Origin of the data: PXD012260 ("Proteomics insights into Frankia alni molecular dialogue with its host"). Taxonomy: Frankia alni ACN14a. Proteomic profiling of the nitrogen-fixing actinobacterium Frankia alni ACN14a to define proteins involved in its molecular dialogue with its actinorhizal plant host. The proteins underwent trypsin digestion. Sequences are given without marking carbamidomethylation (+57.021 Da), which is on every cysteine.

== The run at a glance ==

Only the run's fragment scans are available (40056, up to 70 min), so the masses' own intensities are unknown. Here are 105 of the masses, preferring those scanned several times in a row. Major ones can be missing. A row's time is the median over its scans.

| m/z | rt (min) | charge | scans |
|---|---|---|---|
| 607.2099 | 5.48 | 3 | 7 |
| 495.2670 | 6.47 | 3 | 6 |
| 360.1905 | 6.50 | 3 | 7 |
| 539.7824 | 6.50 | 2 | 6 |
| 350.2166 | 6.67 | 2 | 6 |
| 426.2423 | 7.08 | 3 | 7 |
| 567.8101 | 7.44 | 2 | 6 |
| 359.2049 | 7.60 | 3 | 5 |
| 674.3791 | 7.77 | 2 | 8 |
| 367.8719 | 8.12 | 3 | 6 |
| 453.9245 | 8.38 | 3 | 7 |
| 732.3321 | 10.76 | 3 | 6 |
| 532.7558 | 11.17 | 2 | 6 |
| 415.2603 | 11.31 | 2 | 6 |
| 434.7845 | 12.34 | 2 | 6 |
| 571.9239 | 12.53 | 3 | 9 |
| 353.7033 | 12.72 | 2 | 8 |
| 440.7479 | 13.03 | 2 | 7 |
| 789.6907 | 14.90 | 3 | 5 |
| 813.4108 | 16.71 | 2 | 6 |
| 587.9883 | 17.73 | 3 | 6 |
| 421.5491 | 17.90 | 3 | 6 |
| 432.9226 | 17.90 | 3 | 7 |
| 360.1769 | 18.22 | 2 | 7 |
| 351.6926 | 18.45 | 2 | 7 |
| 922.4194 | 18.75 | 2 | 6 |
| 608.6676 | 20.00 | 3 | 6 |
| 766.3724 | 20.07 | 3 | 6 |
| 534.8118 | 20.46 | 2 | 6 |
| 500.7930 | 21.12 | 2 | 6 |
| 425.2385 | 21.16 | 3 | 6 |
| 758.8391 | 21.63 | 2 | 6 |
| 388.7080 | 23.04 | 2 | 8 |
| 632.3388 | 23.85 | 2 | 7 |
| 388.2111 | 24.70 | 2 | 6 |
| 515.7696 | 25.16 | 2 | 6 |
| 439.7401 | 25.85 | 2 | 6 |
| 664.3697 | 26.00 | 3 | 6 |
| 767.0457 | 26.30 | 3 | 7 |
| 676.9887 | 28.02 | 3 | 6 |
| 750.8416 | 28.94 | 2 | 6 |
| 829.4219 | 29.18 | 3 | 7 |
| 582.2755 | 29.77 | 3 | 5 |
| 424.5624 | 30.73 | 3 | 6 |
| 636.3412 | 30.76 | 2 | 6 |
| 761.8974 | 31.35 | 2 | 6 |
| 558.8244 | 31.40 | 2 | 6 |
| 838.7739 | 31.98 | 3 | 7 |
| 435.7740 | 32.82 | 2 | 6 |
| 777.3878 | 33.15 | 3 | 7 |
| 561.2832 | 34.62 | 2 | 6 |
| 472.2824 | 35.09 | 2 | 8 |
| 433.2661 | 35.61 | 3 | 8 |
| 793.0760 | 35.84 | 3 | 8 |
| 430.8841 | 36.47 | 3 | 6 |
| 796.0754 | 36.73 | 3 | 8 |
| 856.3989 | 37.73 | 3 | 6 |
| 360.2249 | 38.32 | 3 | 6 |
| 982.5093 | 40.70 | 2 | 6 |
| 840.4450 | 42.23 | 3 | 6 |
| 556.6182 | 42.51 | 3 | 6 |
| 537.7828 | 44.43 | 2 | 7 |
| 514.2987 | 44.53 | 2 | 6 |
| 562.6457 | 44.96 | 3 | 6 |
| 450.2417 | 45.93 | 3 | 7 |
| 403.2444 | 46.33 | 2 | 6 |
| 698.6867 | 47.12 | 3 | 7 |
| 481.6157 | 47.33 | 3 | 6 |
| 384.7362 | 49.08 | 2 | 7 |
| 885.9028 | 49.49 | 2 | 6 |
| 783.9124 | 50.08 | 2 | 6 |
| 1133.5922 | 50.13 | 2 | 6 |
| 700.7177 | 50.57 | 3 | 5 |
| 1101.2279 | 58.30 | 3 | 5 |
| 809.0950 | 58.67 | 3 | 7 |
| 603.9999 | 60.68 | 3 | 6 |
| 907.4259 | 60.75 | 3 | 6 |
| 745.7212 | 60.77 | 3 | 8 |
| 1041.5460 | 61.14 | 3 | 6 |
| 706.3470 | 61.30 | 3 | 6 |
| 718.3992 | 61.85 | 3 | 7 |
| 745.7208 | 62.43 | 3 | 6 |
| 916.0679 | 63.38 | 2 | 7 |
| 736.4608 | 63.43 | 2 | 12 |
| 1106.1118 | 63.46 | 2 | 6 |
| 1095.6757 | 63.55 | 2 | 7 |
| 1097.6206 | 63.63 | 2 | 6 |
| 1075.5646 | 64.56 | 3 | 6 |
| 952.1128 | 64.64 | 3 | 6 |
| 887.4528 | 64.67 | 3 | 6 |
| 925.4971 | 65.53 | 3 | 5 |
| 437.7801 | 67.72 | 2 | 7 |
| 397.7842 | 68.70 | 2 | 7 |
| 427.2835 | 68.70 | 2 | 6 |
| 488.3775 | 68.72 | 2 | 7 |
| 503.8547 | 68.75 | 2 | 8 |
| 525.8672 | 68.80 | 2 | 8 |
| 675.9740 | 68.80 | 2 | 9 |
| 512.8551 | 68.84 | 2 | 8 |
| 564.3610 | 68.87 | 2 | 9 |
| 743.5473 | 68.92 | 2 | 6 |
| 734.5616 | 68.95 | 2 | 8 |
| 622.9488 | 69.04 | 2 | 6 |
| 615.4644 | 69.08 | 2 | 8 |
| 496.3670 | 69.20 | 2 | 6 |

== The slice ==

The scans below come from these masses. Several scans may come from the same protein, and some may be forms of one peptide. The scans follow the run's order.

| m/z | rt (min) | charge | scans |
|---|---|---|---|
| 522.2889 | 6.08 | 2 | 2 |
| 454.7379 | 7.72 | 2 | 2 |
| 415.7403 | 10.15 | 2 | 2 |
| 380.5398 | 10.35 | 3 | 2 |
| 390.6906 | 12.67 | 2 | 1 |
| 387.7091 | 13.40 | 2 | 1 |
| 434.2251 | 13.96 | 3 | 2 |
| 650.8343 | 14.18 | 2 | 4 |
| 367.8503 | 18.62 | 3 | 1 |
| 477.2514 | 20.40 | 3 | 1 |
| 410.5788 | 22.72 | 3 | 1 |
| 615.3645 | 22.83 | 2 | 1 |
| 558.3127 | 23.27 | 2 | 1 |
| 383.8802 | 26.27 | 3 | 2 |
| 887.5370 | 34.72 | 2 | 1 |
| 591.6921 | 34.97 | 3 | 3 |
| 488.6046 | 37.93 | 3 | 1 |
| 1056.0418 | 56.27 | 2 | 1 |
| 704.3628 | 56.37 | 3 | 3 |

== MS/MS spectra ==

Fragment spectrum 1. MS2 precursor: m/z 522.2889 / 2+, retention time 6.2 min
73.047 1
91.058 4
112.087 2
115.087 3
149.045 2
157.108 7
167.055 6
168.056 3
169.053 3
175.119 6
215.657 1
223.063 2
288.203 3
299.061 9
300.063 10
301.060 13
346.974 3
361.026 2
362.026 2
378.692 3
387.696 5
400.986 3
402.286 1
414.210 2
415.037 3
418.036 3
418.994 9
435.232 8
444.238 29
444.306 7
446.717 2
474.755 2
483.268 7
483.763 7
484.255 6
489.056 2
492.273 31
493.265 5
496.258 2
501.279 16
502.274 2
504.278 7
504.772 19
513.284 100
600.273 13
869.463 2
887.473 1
Possible sequences:
#1 RGAEADRIR | 98%
Source protein: Small ribosomal subunit protein uS3 (rpsC, Q0RRR5)
Annotated peaks:
* 112.087 = imm R-NH3
* 157.108 = y1-H2O+
* 175.119 = y1+
* 288.203 = y2+
* 378.692 = b7++
* 414.210 = b4+
* 435.232 = b8++
* 444.238 = y8++
* 444.306 = y3+
* 513.284 = prec-H2O++
* 600.273 = b6+
* 869.463 = b8+
* 887.473 = y8+

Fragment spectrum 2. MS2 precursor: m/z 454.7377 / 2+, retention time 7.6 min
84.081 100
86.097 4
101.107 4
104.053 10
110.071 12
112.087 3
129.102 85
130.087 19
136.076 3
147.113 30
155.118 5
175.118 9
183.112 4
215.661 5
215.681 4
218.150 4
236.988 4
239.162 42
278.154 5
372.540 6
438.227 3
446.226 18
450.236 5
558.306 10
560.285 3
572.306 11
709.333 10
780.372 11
Possible sequences:
#1 KAMQTAMK | 99%
Source protein: Small ribosomal subunit protein uS3 (rpsC, Q0RRR5)
Annotated peaks:
* 84.081 = imm K-NH3
* 101.107 = a1+
* 104.053 = imm M
* 129.102 = y1-H2O+
* 130.087 = y1-NH3+
* 147.113 = y1+
* 183.112 = b2-NH3+
* 278.154 = y2+
* 446.226 = prec-NH3++
* 450.236 = y4+
* 560.285 = b5+
* 709.333 = y6+
* 780.372 = y7+

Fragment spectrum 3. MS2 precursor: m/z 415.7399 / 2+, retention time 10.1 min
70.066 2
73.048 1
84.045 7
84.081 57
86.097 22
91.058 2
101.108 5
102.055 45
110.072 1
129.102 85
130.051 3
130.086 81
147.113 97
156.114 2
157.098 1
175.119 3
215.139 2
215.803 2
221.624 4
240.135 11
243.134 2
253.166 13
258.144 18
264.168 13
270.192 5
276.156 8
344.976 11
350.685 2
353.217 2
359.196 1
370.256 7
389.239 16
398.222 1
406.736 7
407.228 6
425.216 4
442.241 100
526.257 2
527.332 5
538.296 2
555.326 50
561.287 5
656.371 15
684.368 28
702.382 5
Possible sequences:
#1 IRGDLEK | 98%
Source protein: Small ribosomal subunit protein uS3 (rpsC, Q0RRR5) (or a close relative)
Annotated peaks:
* 84.045 = imm E-H2O
* 84.081 = imm K-NH3
* 86.097 = imm L/I
* 101.108 = imm K
* 102.055 = imm E
* 129.102 = y1-H2O+
* 130.086 = y1-NH3+
* 147.113 = y1+
* 215.139 = internal-LE-CO
* 221.624 = b4++
* 243.134 = internal-LE
* 253.166 = b2-NH3+
* 258.144 = y2-H2O+
* 270.192 = b2+
* 276.156 = y2+
* 350.685 = y6-NH3++
* 359.196 = y6++
* 389.239 = y3+
* 406.736 = prec-H2O++
* 407.228 = prec-NH3++
* 425.216 = b4-NH3+
* 442.241 = b4+
* 527.332 = a5+
* 538.296 = b5-NH3+
* 555.326 = b5+
* 561.287 = y5+
* 656.371 = a6+
* 684.368 = b6+

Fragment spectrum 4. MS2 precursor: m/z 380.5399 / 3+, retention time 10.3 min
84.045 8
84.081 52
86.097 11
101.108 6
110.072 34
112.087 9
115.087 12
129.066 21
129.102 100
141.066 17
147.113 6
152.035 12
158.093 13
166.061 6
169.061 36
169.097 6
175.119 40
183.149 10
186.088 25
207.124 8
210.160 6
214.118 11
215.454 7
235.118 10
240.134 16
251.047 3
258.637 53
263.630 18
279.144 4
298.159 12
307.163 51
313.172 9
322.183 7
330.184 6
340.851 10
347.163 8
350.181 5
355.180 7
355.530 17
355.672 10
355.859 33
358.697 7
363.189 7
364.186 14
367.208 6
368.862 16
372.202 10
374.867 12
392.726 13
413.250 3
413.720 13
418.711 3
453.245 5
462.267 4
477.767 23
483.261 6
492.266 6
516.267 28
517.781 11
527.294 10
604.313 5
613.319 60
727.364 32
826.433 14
Possible sequences:
#1 GQKVNPHGFR | 99%
Source protein: Small ribosomal subunit protein uS3 (rpsC, Q0RRR5)
Annotated peaks:
* 84.045 = imm Q-NH3
* 84.081 = imm K-NH3
* 101.108 = imm K
* 110.072 = imm H
* 112.087 = imm R-NH3
* 158.093 = a2+
* 169.061 = b2-NH3+
* 175.119 = y1+
* 186.088 = b2+
* 207.124 = internal-PH-CO
* 214.118 = internal-VN
* 235.118 = internal-PH
* 258.637 = y4++
* 307.163 = y5++
* 355.672 = y6-NH3++
* 364.186 = y6++
* 372.202 = b7-H2O++
* 374.867 = prec-NH3+++
* 413.250 = b4+
* 413.720 = y7++
* 477.767 = y8++
* 516.267 = y4+
* 527.294 = b5+
* 613.319 = y5+
* 727.364 = y6+
* 826.433 = y7+

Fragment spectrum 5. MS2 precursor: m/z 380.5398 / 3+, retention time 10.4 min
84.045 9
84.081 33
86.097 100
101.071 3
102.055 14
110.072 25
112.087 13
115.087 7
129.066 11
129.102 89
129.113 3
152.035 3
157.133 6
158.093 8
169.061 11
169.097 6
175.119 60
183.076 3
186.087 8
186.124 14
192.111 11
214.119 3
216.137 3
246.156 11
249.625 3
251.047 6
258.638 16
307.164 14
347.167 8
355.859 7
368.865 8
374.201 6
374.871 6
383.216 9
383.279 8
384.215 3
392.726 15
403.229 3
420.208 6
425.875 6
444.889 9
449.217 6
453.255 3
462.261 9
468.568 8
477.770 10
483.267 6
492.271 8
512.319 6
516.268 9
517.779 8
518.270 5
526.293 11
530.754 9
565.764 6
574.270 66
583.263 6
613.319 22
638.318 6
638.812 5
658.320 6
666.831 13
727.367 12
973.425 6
Same precursor as scan 4 and at about the same time. Recurring here: that scan's b2+, y1+, y4+, y4++, y5+, y5++, y6+ and y8++.
Possible sequences:
#1 GQKVNPHGFR | 99%
Source protein: Small ribosomal subunit protein uS3 (rpsC, Q0RRR5)
Annotated peaks:
* 84.045 = imm Q-NH3
* 84.081 = imm K-NH3
* 101.071 = imm Q
* 110.072 = imm H
* 112.087 = imm R-NH3
* 129.113 = imm R
* 158.093 = a2+
* 169.061 = b2-NH3+
* 175.119 = y1+
* 186.087 = b2+
* 258.638 = y4++
* 307.164 = y5++
* 477.770 = y8++
* 516.268 = y4+
* 613.319 = y5+
* 727.367 = y6+

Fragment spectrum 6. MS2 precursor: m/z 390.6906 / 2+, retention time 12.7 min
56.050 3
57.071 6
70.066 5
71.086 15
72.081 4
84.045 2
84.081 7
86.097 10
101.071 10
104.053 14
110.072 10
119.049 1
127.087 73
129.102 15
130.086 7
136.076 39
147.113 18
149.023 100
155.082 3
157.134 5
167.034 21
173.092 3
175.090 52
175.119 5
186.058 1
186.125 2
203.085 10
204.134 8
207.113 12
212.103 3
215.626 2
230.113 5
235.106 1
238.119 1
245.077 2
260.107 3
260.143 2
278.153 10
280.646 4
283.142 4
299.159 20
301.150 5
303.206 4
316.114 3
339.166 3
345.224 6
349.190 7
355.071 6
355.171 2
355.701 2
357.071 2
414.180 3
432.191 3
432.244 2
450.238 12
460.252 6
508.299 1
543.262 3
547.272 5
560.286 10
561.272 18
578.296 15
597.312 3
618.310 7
Compared with scan 2, this peptide measures about 128.09 Da lighter. The peaks in common include scan 2's y1+, y2+ and y4+. Moved by the same mass: that scan's b5+ to 432.191 (b4+ here).
Possible sequences:
#1 AMQTAMK | 99%
Source protein: Small ribosomal subunit protein uS3 (rpsC, Q0RRR5)
Annotated peaks:
* 84.045 = imm Q-NH3
* 84.081 = imm K-NH3
* 101.071 = imm Q
* 104.053 = imm M
* 129.102 = y1-H2O+
* 130.086 = y1-NH3+
* 147.113 = y1+
* 175.090 = a2+
* 203.085 = b2+
* 260.143 = y2-H2O+
* 278.153 = y2+
* 280.646 = y5-H2O++
* 283.142 = internal-QTA-H2O
* 301.150 = internal-QTA
* 349.190 = y3+
* 355.171 = y6++
* 414.180 = b4-H2O+
* 432.191 = b4+
* 450.238 = y4+
* 560.286 = y5-H2O+
* 561.272 = y5-NH3+
* 578.296 = y5+

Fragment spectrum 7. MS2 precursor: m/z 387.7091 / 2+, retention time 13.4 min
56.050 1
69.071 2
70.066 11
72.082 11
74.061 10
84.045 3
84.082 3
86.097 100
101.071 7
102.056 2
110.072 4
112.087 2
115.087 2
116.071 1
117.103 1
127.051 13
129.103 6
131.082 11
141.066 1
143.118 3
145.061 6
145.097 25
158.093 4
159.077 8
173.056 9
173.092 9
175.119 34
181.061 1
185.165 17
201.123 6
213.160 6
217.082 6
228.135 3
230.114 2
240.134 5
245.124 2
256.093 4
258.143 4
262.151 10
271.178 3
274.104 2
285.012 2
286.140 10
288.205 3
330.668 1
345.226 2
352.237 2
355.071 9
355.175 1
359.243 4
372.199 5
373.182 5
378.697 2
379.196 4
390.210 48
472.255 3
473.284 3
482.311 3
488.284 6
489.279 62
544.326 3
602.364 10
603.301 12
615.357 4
Possible sequences:
#1 GDIVQSR | 99%
Source protein: Small ribosomal subunit protein uS3 (rpsC, Q0RRR5)
Annotated peaks:
* 72.082 = imm V
* 84.045 = imm Q-NH3
* 86.097 = imm L/I
* 101.071 = imm Q
* 112.087 = imm R-NH3
* 145.061 = a2+
* 158.093 = y1-NH3+
* 173.056 = b2+
* 175.119 = y1+
* 185.165 = internal-IV-CO
* 213.160 = internal-IV
* 228.135 = internal-VQ
* 245.124 = y2-NH3+
* 258.143 = a3+
* 262.151 = y2+
* 286.140 = b3+
* 372.199 = y3-H2O+
* 373.182 = y3-NH3+
* 379.196 = prec-NH3++
* 390.210 = y3+
* 472.255 = y4-NH3+
* 489.279 = y4+
* 602.364 = y5+

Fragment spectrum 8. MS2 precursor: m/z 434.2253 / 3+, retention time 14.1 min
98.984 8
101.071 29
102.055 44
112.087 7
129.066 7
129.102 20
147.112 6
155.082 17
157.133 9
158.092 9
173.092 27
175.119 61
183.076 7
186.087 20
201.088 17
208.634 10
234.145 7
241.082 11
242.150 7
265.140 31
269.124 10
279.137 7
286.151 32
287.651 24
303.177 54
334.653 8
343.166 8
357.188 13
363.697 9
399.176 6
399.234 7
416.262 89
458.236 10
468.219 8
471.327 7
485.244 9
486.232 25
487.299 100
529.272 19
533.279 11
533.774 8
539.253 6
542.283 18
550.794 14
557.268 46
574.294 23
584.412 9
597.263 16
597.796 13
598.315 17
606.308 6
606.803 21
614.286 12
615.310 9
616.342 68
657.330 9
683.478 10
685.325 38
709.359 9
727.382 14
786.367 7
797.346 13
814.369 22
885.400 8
Possible sequences:
#1 AEREAQEALQR | 99%
Source protein: Small ribosomal subunit protein uS3 (rpsC, Q0RRR5)
Annotated peaks:
* 101.071 = imm Q
* 102.055 = imm E
* 112.087 = imm R-NH3
* 158.092 = y1-NH3+
* 173.092 = a2+
* 175.119 = y1+
* 183.076 = b2-H2O+
* 201.088 = b2+
* 208.634 = y3++
* 242.150 = internal-LQ
* 279.137 = b5++
* 286.151 = y2-NH3+
* 303.177 = y2+
* 334.653 = b6-NH3++
* 343.166 = b6++
* 357.188 = b3+
* 363.697 = y6-H2O++
* 399.176 = b7-NH3++
* 399.234 = y3-NH3+
* 416.262 = y3+
* 458.236 = a4+
* 468.219 = b4-H2O+
* 485.244 = internal-REAQ
* 486.232 = b4+
* 487.299 = y4+
* 529.272 = a5+
* 539.253 = b5-H2O+
* 542.283 = y9-NH3++
* 550.794 = y9++
* 557.268 = b5+
* 606.308 = y10-H2O++
* 606.803 = y10-NH3++
* 615.310 = y10++
* 616.342 = y5+
* 657.330 = a6+
* 685.325 = b6+
* 797.346 = b7-NH3+
* 814.369 = b7+
* 885.400 = b8+

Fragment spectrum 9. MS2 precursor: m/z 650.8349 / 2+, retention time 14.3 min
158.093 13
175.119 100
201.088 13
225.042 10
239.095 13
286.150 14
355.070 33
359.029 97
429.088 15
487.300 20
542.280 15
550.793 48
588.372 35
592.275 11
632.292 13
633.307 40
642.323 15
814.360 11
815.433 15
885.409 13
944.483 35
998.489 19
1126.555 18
The same neutral mass as scan 8, at another charge and at about the same time. Shared peaks include scan 8's b2+, b7+, b8+, y1+, y4+ and y9++.
Possible sequences:
#1 AEREAQEALQR | 99%
Source protein: Small ribosomal subunit protein uS3 (rpsC, Q0RRR5)
Annotated peaks:
* 158.093 = y1-NH3+
* 175.119 = y1+
* 201.088 = b2+
* 286.150 = y2-NH3+
* 487.300 = y4+
* 542.280 = y9-NH3++
* 550.793 = y9++
* 642.323 = prec-NH3++
* 814.360 = b7+
* 815.433 = y7+
* 885.409 = b8+
* 944.483 = y8+
* 998.489 = b9+
* 1126.555 = b10+

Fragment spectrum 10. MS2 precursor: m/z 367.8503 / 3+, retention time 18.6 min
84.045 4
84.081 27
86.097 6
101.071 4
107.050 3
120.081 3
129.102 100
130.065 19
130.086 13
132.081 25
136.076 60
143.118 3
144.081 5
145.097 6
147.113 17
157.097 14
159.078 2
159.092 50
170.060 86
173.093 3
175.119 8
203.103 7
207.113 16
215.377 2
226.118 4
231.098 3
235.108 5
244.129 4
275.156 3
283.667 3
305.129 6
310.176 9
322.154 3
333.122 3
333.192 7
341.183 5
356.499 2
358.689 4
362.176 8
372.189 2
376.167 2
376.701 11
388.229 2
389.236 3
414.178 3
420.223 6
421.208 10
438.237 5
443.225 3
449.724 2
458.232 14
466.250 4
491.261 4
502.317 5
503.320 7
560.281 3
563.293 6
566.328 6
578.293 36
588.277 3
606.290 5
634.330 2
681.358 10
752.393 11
Possible sequences:
#1 WYADKQYK | 99%
Source protein: Small ribosomal subunit protein uS3 (rpsC, Q0RRR5)
Annotated peaks:
* 84.045 = imm Q-NH3
* 84.081 = imm K-NH3
* 101.071 = imm Q
* 129.102 = y1-H2O+
* 130.086 = y1-NH3+
* 136.076 = imm Y
* 147.113 = y1+
* 159.092 = imm W
* 275.156 = y4-NH3++
* 283.667 = y4++
* 310.176 = y2+
* 322.154 = a2+
* 341.183 = y5++
* 362.176 = prec-NH3+++
* 372.189 = internal-DKQ
* 376.701 = y6++
* 420.223 = y3-H2O+
* 421.208 = y3-NH3+
* 438.237 = y3+
* 443.225 = internal-ADKQ
* 449.724 = y7-NH3++
* 458.232 = y7++
* 566.328 = y4+
* 681.358 = y5+
* 752.393 = y6+

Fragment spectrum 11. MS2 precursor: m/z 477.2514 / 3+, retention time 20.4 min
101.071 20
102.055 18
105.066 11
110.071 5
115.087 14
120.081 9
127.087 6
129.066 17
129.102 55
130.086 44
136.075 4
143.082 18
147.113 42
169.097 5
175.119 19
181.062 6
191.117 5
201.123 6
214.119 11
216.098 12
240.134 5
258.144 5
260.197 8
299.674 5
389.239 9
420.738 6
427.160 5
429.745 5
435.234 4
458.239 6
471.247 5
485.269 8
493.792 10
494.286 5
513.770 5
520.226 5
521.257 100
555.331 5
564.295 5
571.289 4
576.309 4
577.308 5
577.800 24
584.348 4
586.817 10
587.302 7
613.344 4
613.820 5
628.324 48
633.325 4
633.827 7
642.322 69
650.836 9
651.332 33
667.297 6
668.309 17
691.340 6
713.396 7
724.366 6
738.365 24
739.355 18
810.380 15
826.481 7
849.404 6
Against scan 3, the neutral mass is about 599.27 Da heavier. The peaks in common include scan 3's y1+ and y3+. Moved by the same mass, divided by the ion's charge: that scan's b4++ to 521.257 (b10++ here).
Possible sequences:
#1 GAEADRIRGDLEK | 99%
Source protein: Small ribosomal subunit protein uS3 (rpsC, Q0RRR5)
Annotated peaks:
* 101.071 = a2+
* 102.055 = imm E
* 129.066 = b2+
* 129.102 = y1-H2O+
* 130.086 = y1-NH3+
* 147.113 = y1+
* 258.144 = y2-H2O+
* 389.239 = y3+
* 435.234 = b8++
* 471.247 = prec-H2O+++
* 493.792 = y8++
* 521.257 = b10++
* 577.800 = b11++
* 586.817 = y10++
* 642.322 = b12++

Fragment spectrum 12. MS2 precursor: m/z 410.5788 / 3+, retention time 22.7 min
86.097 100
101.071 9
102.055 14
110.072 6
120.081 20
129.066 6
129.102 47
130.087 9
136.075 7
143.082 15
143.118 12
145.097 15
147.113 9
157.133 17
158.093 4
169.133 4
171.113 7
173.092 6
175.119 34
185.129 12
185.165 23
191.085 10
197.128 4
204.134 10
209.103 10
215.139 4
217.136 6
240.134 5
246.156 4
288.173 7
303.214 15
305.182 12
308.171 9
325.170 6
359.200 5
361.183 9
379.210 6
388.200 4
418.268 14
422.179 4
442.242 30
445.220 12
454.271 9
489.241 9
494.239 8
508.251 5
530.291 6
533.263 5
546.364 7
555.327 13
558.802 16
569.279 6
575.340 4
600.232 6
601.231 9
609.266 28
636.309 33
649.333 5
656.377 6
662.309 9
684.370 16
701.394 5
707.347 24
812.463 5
Against scan 3, the neutral mass is about 399.25 Da heavier. Shared peaks include that scan's b4+, b5+, b6+ and y1+.
Possible sequences:
#1 IRGDLEKLTGK | 99%
Source protein: Small ribosomal subunit protein uS3 (rpsC, Q0RRR5)
Annotated peaks:
* 86.097 = imm L/I
* 102.055 = imm E
* 129.102 = y1-H2O+
* 130.087 = y1-NH3+
* 147.113 = y1+
* 204.134 = y2+
* 305.182 = y3+
* 418.268 = y4+
* 442.242 = b4+
* 454.271 = b8-H2O++
* 546.364 = y5+
* 555.327 = b5+
* 656.377 = a6+
* 684.370 = b6+
* 812.463 = b7+

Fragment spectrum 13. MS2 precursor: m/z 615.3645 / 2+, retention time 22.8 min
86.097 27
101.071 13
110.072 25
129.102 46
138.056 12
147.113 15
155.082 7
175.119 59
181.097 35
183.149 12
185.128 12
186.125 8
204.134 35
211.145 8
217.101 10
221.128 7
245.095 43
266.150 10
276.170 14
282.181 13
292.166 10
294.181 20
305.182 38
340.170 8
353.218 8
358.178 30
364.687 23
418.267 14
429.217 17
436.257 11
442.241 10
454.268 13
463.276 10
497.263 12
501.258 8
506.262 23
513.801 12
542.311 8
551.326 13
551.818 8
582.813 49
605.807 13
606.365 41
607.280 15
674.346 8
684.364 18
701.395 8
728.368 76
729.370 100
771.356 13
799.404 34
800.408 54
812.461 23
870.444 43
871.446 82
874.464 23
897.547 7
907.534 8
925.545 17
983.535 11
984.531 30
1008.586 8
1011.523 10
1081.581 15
Same neutral mass as scan 12, at another charge and at about the same time. Recurring here: that scan's b4+, b6+, b7+, y1+, y2+, y3+ and y4+.
Possible sequences:
#1 IRGDLEKLTGK | 99%
Source protein: Small ribosomal subunit protein uS3 (rpsC, Q0RRR5)
Annotated peaks:
* 86.097 = imm L/I
* 129.102 = y1-H2O+
* 147.113 = y1+
* 186.125 = y2-H2O+
* 204.134 = y2+
* 305.182 = y3+
* 418.267 = y4+
* 442.241 = b4+
* 454.268 = b8-H2O++
* 463.276 = b8++
* 513.801 = b9++
* 542.311 = b10++
* 684.364 = b6+
* 812.461 = b7+
* 897.547 = a8+
* 907.534 = b8-H2O+
* 925.545 = b8+
* 1008.586 = b9-H2O+
Probably co-isolated: M[+15.9949]PLAAPAAQADR (2+), giving y1+ 175.119, b2+ 245.095, b3+ 358.178, b4+ 429.217, y7+ 728.368, y8+ 799.404, y9+ 870.444

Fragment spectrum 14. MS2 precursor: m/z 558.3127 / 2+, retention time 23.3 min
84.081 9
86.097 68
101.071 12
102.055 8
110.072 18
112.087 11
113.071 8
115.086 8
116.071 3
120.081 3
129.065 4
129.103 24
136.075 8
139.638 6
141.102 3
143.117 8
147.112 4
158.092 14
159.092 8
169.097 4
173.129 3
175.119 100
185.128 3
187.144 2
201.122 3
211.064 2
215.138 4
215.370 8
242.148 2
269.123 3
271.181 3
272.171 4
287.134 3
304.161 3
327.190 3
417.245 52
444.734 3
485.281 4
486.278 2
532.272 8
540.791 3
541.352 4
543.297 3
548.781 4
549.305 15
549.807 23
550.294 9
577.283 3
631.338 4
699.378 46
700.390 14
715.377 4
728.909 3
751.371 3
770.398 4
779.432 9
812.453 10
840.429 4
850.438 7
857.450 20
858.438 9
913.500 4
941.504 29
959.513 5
Possible sequences:
#1 AGISRVDIER | 99%
Source protein: Small ribosomal subunit protein uS3 (rpsC, Q0RRR5)
Annotated peaks:
* 86.097 = imm L/I
* 101.071 = a2+
* 102.055 = imm E
* 112.087 = imm R-NH3
* 129.065 = b2+
* 158.092 = y1-NH3+
* 173.129 = internal-IS-CO
* 175.119 = y1+
* 201.122 = internal-IS
* 242.148 = b3+
* 287.134 = y2-NH3+
* 304.161 = y2+
* 417.245 = y3+
* 485.281 = b5+
* 532.272 = y4+
* 549.305 = prec-H2O++
* 631.338 = y5+
* 699.378 = b7+
* 812.453 = b8+
* 857.450 = y7-NH3+
* 941.504 = b9+

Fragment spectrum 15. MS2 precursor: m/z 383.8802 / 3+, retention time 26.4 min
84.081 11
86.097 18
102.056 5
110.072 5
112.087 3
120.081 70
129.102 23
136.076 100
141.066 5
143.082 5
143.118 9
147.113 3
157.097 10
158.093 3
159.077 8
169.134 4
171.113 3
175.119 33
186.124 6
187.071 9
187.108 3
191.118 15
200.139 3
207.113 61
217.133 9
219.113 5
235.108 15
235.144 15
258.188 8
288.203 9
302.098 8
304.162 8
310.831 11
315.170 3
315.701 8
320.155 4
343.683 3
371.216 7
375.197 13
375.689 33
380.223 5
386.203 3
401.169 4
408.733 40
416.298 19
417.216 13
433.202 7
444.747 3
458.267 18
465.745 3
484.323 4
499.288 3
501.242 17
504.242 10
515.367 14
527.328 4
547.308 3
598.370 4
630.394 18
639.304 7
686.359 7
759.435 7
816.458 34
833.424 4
Possible sequences:
#1 AYVGEDVKIR | 99%
Source protein: Small ribosomal subunit protein uS3 (rpsC, Q0RRR5)
Annotated peaks:
* 84.081 = imm K-NH3
* 86.097 = imm L/I
* 102.056 = imm E
* 112.087 = imm R-NH3
* 129.102 = internal-VG-CO
* 136.076 = imm Y
* 157.097 = internal-VG
* 158.093 = y1-NH3+
* 159.077 = internal-GE-CO
* 175.119 = y1+
* 187.071 = internal-GE
* 200.139 = y3-NH3++
* 207.113 = a2+
* 235.108 = b2+
* 258.188 = y4++
* 288.203 = y2+
* 302.098 = internal-GED
* 315.701 = y5++
* 371.216 = y6-H2O++
* 380.223 = y6++
* 401.169 = internal-VGED
* 408.733 = y7++
* 416.298 = y3+
* 458.267 = y8++
* 515.367 = y4+
* 630.394 = y5+
* 759.435 = y6+
* 816.458 = y7+

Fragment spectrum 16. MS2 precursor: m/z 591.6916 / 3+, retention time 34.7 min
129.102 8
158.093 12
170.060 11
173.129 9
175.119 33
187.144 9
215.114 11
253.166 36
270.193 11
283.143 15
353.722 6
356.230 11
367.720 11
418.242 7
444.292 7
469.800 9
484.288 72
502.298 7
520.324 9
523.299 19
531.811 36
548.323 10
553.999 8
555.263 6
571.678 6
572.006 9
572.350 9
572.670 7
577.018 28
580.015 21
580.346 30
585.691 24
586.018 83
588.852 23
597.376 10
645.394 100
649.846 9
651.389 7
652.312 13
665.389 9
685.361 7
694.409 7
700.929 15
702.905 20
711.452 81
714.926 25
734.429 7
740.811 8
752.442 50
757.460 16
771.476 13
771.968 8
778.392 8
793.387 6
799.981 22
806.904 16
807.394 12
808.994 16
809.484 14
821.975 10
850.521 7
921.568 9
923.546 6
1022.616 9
Possible sequences:
#1 LRVDIHTARPGIVIGR | 99%
Source protein: Small ribosomal subunit protein uS3 (rpsC, Q0RRR5)
Annotated peaks:
* 158.093 = y1-NH3+
* 175.119 = y1+
* 215.114 = y2-NH3+
* 253.166 = b2-NH3+
* 270.193 = b2+
* 356.230 = y7++
* 367.720 = b6++
* 418.242 = b7++
* 444.292 = y4+
* 469.800 = y9++
* 484.288 = b4+
* 520.324 = y10++
* 523.299 = b9-NH3++
* 531.811 = b9++
* 553.999 = y15+++
* 580.346 = b10++
* 585.691 = prec-H2O+++
* 586.018 = prec-NH3+++
* 588.852 = y11++
* 597.376 = b5+
* 645.394 = y12++
* 665.389 = b12++
* 702.905 = y13++
* 711.452 = y7+
* 714.926 = b13++
* 734.429 = b6+
* 752.442 = y14++
* 771.476 = b14++
* 799.981 = b15++
* 821.975 = y15-NH3++
* 850.521 = y8-NH3+
* 921.568 = y9-NH3+
* 1022.616 = y10-NH3+

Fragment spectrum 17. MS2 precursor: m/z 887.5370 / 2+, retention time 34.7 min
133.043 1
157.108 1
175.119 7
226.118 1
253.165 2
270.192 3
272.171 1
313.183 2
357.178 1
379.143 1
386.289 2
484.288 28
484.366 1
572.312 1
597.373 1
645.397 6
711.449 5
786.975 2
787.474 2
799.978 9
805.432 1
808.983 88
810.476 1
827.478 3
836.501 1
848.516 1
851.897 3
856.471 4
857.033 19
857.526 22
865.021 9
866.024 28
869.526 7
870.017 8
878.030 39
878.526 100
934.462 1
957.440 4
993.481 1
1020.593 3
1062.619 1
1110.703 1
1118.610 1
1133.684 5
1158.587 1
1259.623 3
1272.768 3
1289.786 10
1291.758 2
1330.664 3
Possible sequences:
#1 LRVDIHTARPGIVIGR isolated at M+1 | 80%
#2 something unlisted | 20%
Source protein: Small ribosomal subunit protein uS3 (rpsC, Q0RRR5), if the peptide is right
Annotated peaks:
* 157.108 = y1-H2O+
* 175.119 = y1+
* 253.165 = b2-NH3+
* 270.192 = b2+
* 484.288 = b4+
* 597.373 = b5+
* 645.397 = y12++
* 711.449 = y7+
* 799.978 = b15++
* 878.030 = prec-H2O++
* 878.526 = prec-NH3++
* 1062.619 = b9+
* 1272.768 = y12-NH3+
* 1289.786 = y12+

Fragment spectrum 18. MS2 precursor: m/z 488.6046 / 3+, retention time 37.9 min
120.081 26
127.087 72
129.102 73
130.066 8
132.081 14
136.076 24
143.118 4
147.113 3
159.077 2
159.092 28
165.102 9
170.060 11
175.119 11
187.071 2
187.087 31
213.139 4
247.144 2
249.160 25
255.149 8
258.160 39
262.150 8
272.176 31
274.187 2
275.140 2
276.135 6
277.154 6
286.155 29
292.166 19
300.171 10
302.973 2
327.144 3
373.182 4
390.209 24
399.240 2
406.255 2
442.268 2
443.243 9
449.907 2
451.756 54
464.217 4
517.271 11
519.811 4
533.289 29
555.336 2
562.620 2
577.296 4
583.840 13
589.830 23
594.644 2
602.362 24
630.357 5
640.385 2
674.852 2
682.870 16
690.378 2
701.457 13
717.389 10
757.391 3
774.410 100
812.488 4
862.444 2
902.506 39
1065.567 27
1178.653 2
Compared with scan 7, the neutral mass is about 689.39 Da heavier. The peaks in common include scan 7's y1+, y2+, y3+ and y5+. Shifted by that mass: scan 7's b2+ to 862.444 (b7+ here), y4+ to 1178.653 (y10+ here).
Possible sequences:
#1 VWIYKGDIVQSR | 99%
Source protein: Small ribosomal subunit protein uS3 (rpsC, Q0RRR5)
Annotated peaks:
* 136.076 = imm Y
* 159.092 = imm W
* 175.119 = y1+
* 249.160 = internal-IY-CO
* 258.160 = a2+
* 262.150 = y2+
* 272.176 = internal-WI-CO
* 277.154 = internal-IY
* 286.155 = b2+
* 292.166 = internal-YK
* 300.171 = internal-WI
* 373.182 = y3-NH3+
* 390.209 = y3+
* 399.240 = b3+
* 443.243 = y8-NH3++
* 451.756 = y8++
* 464.217 = internal-YKGD
* 533.289 = y9++
* 589.830 = y10++
* 602.362 = y5+
* 682.870 = y11++
* 717.389 = y6+
* 774.410 = y7+
* 862.444 = b7+
* 902.506 = y8+
* 1065.567 = y9+
* 1178.653 = y10+

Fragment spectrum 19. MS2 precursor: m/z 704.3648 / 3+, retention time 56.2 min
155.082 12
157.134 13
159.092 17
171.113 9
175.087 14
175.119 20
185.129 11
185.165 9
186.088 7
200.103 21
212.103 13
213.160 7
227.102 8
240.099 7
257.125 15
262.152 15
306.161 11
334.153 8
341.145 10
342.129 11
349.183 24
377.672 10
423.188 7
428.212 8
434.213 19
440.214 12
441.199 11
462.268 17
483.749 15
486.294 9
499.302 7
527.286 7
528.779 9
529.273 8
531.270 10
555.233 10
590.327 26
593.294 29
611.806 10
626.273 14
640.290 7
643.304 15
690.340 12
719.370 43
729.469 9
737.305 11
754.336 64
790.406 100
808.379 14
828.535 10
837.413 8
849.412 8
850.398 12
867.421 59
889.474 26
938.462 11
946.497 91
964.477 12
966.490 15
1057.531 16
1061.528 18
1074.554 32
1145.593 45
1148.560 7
Possible sequences:
#1 NPEVDAQLVAQGVAEQLSSR | 99%
Source protein: Small ribosomal subunit protein uS3 (rpsC, Q0RRR5)
Annotated peaks:
* 171.113 = internal-VA
* 175.119 = y1+
* 185.165 = internal-LV-CO
* 186.088 = internal-QG
* 200.103 = internal-AQ
* 212.103 = b2+
* 213.160 = internal-LV
* 227.102 = internal-PE
* 257.125 = internal-AQG
* 262.152 = y2+
* 341.145 = b3+
* 349.183 = y3+
* 423.188 = b4-NH3+
* 428.212 = internal-DAQL
* 440.214 = b4+
* 441.199 = internal-PEVD
* 462.268 = y4+
* 528.779 = y10-H2O++
* 529.273 = y10-NH3++
* 590.327 = y5+
* 626.273 = b6+
* 640.290 = internal-PEVDAQ
* 719.370 = y6+
* 737.305 = b7-NH3+
* 754.336 = b7+
* 790.406 = y7+
* 849.412 = b8-H2O+
* 850.398 = b8-NH3+
* 867.421 = b8+
* 889.474 = y8+
* 946.497 = y9+
* 966.490 = b9+
* 1057.531 = y10-NH3+
* 1074.554 = y10+
* 1145.593 = y11+
* 1148.560 = b11-NH3+
Probably co-isolated: FWPEDTWSPGVSQPSFDK (3+), giving b2+ 334.153, y5+ 593.294, y7+ 808.379, y9+ 964.477, y10+ 1061.528

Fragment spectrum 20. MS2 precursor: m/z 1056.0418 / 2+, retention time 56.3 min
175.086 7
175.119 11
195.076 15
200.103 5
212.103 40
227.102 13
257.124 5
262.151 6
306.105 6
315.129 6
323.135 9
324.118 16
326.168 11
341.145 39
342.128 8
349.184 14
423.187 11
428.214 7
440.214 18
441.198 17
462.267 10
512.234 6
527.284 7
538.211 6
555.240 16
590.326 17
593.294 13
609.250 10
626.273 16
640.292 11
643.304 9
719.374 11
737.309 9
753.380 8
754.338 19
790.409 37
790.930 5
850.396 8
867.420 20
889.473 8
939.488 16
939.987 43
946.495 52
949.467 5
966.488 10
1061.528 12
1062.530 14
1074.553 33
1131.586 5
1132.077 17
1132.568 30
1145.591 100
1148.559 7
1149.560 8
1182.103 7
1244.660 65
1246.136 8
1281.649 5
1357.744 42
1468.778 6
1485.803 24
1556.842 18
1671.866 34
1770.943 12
The same neutral mass as scan 19, at another charge and at about the same time. The peaks in common include scan 19's y4+, y5+, y6+, y7+, y8+, y9+, y10+ and y11+.
Possible sequences:
#1 NPEVDAQLVAQGVAEQLSSR | 99%
Source protein: Small ribosomal subunit protein uS3 (rpsC, Q0RRR5)
Annotated peaks:
* 175.119 = y1+
* 195.076 = b2-NH3+
* 200.103 = internal-AQ
* 212.103 = b2+
* 227.102 = internal-PE
* 257.124 = internal-AQG
* 262.151 = y2+
* 315.129 = internal-DAQ
* 323.135 = b3-H2O+
* 324.118 = b3-NH3+
* 341.145 = b3+
* 349.184 = y3+
* 423.187 = b4-NH3+
* 428.214 = internal-DAQL
* 440.214 = b4+
* 441.198 = internal-PEVD
* 462.267 = y4+
* 512.234 = internal-PEVDA
* 538.211 = b5-NH3+
* 555.240 = b5+
* 590.326 = y5+
* 609.250 = b6-NH3+
* 626.273 = b6+
* 640.292 = internal-PEVDAQ
* 719.374 = y6+
* 737.309 = b7-NH3+
* 754.338 = b7+
* 790.409 = y7+
* 850.396 = b8-NH3+
* 867.420 = b8+
* 889.473 = y8+
* 946.495 = y9+
* 949.467 = b9-NH3+
* 966.488 = b9+
* 1074.553 = y10+
* 1145.591 = y11+
* 1148.559 = b11-NH3+
* 1149.560 = b11-NH3+ isotope
* 1244.660 = y12+
* 1357.744 = y13+
* 1468.778 = y14-NH3+
* 1485.803 = y14+
* 1556.842 = y15+
* 1671.866 = y16+
* 1770.943 = y17+

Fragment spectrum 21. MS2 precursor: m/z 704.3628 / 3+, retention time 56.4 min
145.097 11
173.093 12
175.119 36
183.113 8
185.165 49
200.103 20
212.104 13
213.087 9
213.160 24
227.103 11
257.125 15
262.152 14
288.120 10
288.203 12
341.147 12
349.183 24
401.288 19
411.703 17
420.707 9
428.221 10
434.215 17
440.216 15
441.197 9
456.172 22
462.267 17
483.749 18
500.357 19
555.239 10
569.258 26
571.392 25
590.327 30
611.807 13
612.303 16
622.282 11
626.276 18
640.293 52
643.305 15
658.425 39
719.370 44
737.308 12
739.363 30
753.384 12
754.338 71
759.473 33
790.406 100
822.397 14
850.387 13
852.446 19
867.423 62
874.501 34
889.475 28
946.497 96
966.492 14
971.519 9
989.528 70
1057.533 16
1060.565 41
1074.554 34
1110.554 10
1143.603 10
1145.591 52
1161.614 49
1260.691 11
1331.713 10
Same neutral mass as scan 20, in a different charge state and at about the same time. The peaks in common include that scan's y4+, y5+, y6+, y7+, y8+, y9+, y10+ and y11+.
Possible sequences:
#1 NPEVDAQLVAQGVAEQLSSR | 99%
Source protein: Small ribosomal subunit protein uS3 (rpsC, Q0RRR5)
Annotated peaks:
* 175.119 = y1+
* 200.103 = internal-AQ
* 212.104 = b2+
* 227.103 = internal-PE
* 257.125 = internal-AQG
* 262.152 = y2+
* 341.147 = b3+
* 349.183 = y3+
* 440.216 = b4+
* 441.197 = internal-PEVD
* 462.267 = y4+
* 555.239 = b5+
* 590.327 = y5+
* 626.276 = b6+
* 640.293 = internal-PEVDAQ
* 719.370 = y6+
* 737.308 = b7-NH3+
* 754.338 = b7+
* 790.406 = y7+
* 850.387 = b8-NH3+
* 867.423 = b8+
* 889.475 = y8+
* 946.497 = y9+
* 966.492 = b9+
* 1057.533 = y10-NH3+
* 1074.554 = y10+
* 1145.591 = y11+
Probably co-isolated: VLPDGGELAVTADDTSAVLLR (3+), giving b2+ 213.160, y2+ 288.203, y3+ 401.288, y4+ 500.357, y5+ 571.392, y6+ 658.425, y7+ 759.473, b9+ 852.446, y8+ 874.501, y9+ 989.528, y10+ 1060.565, y11+ 1161.614, y13+ 1331.713

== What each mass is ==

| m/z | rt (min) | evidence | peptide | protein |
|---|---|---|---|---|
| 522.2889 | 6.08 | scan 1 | RGAEADRIR | rpsC |
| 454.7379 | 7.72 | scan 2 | KAMQTAMK | rpsC |
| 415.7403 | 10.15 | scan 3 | IRGDLEK | rpsC (or a close relative) |
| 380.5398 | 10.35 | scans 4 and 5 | GQKVNPHGFR | rpsC |
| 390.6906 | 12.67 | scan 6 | AMQTAMK | rpsC |
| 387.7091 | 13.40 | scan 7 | GDIVQSR | rpsC |
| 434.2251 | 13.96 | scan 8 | AEREAQEALQR | rpsC |
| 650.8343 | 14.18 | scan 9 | AEREAQEALQR | rpsC |
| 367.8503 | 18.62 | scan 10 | WYADKQYK | rpsC |
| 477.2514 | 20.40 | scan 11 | GAEADRIRGDLEK | rpsC |
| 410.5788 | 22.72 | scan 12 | IRGDLEKLTGK | rpsC |
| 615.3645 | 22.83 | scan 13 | IRGDLEKLTGK | rpsC |
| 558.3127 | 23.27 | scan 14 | AGISRVDIER | rpsC |
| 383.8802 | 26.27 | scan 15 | AYVGEDVKIR | rpsC |
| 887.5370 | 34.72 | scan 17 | LRVDIHTARPGIVIGR isolated at M+1 (uncertain) | rpsC, if the peptide is right |
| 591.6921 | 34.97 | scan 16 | LRVDIHTARPGIVIGR | rpsC |
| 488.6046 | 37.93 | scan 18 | VWIYKGDIVQSR | rpsC |
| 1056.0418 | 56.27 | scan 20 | NPEVDAQLVAQGVAEQLSSR | rpsC |
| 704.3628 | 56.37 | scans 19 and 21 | NPEVDAQLVAQGVAEQLSSR | rpsC |

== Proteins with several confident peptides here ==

- Scans 1, 2, 3, 4, 5, 6, 7, 8, 9, 10, 11, 12, 13, 14, 15, 16, 18, 19, 20 and 21: 15 peptides of Small ribosomal subunit protein uS3 (rpsC, Q0RRR5). These scans cover residues 2-11, 22-39, 49-58, 63-96, 107-126, 135-142 and 199-221 of its 350 residues. 1 of the peptides could also come from a close relative. Scan 17 may belong here too.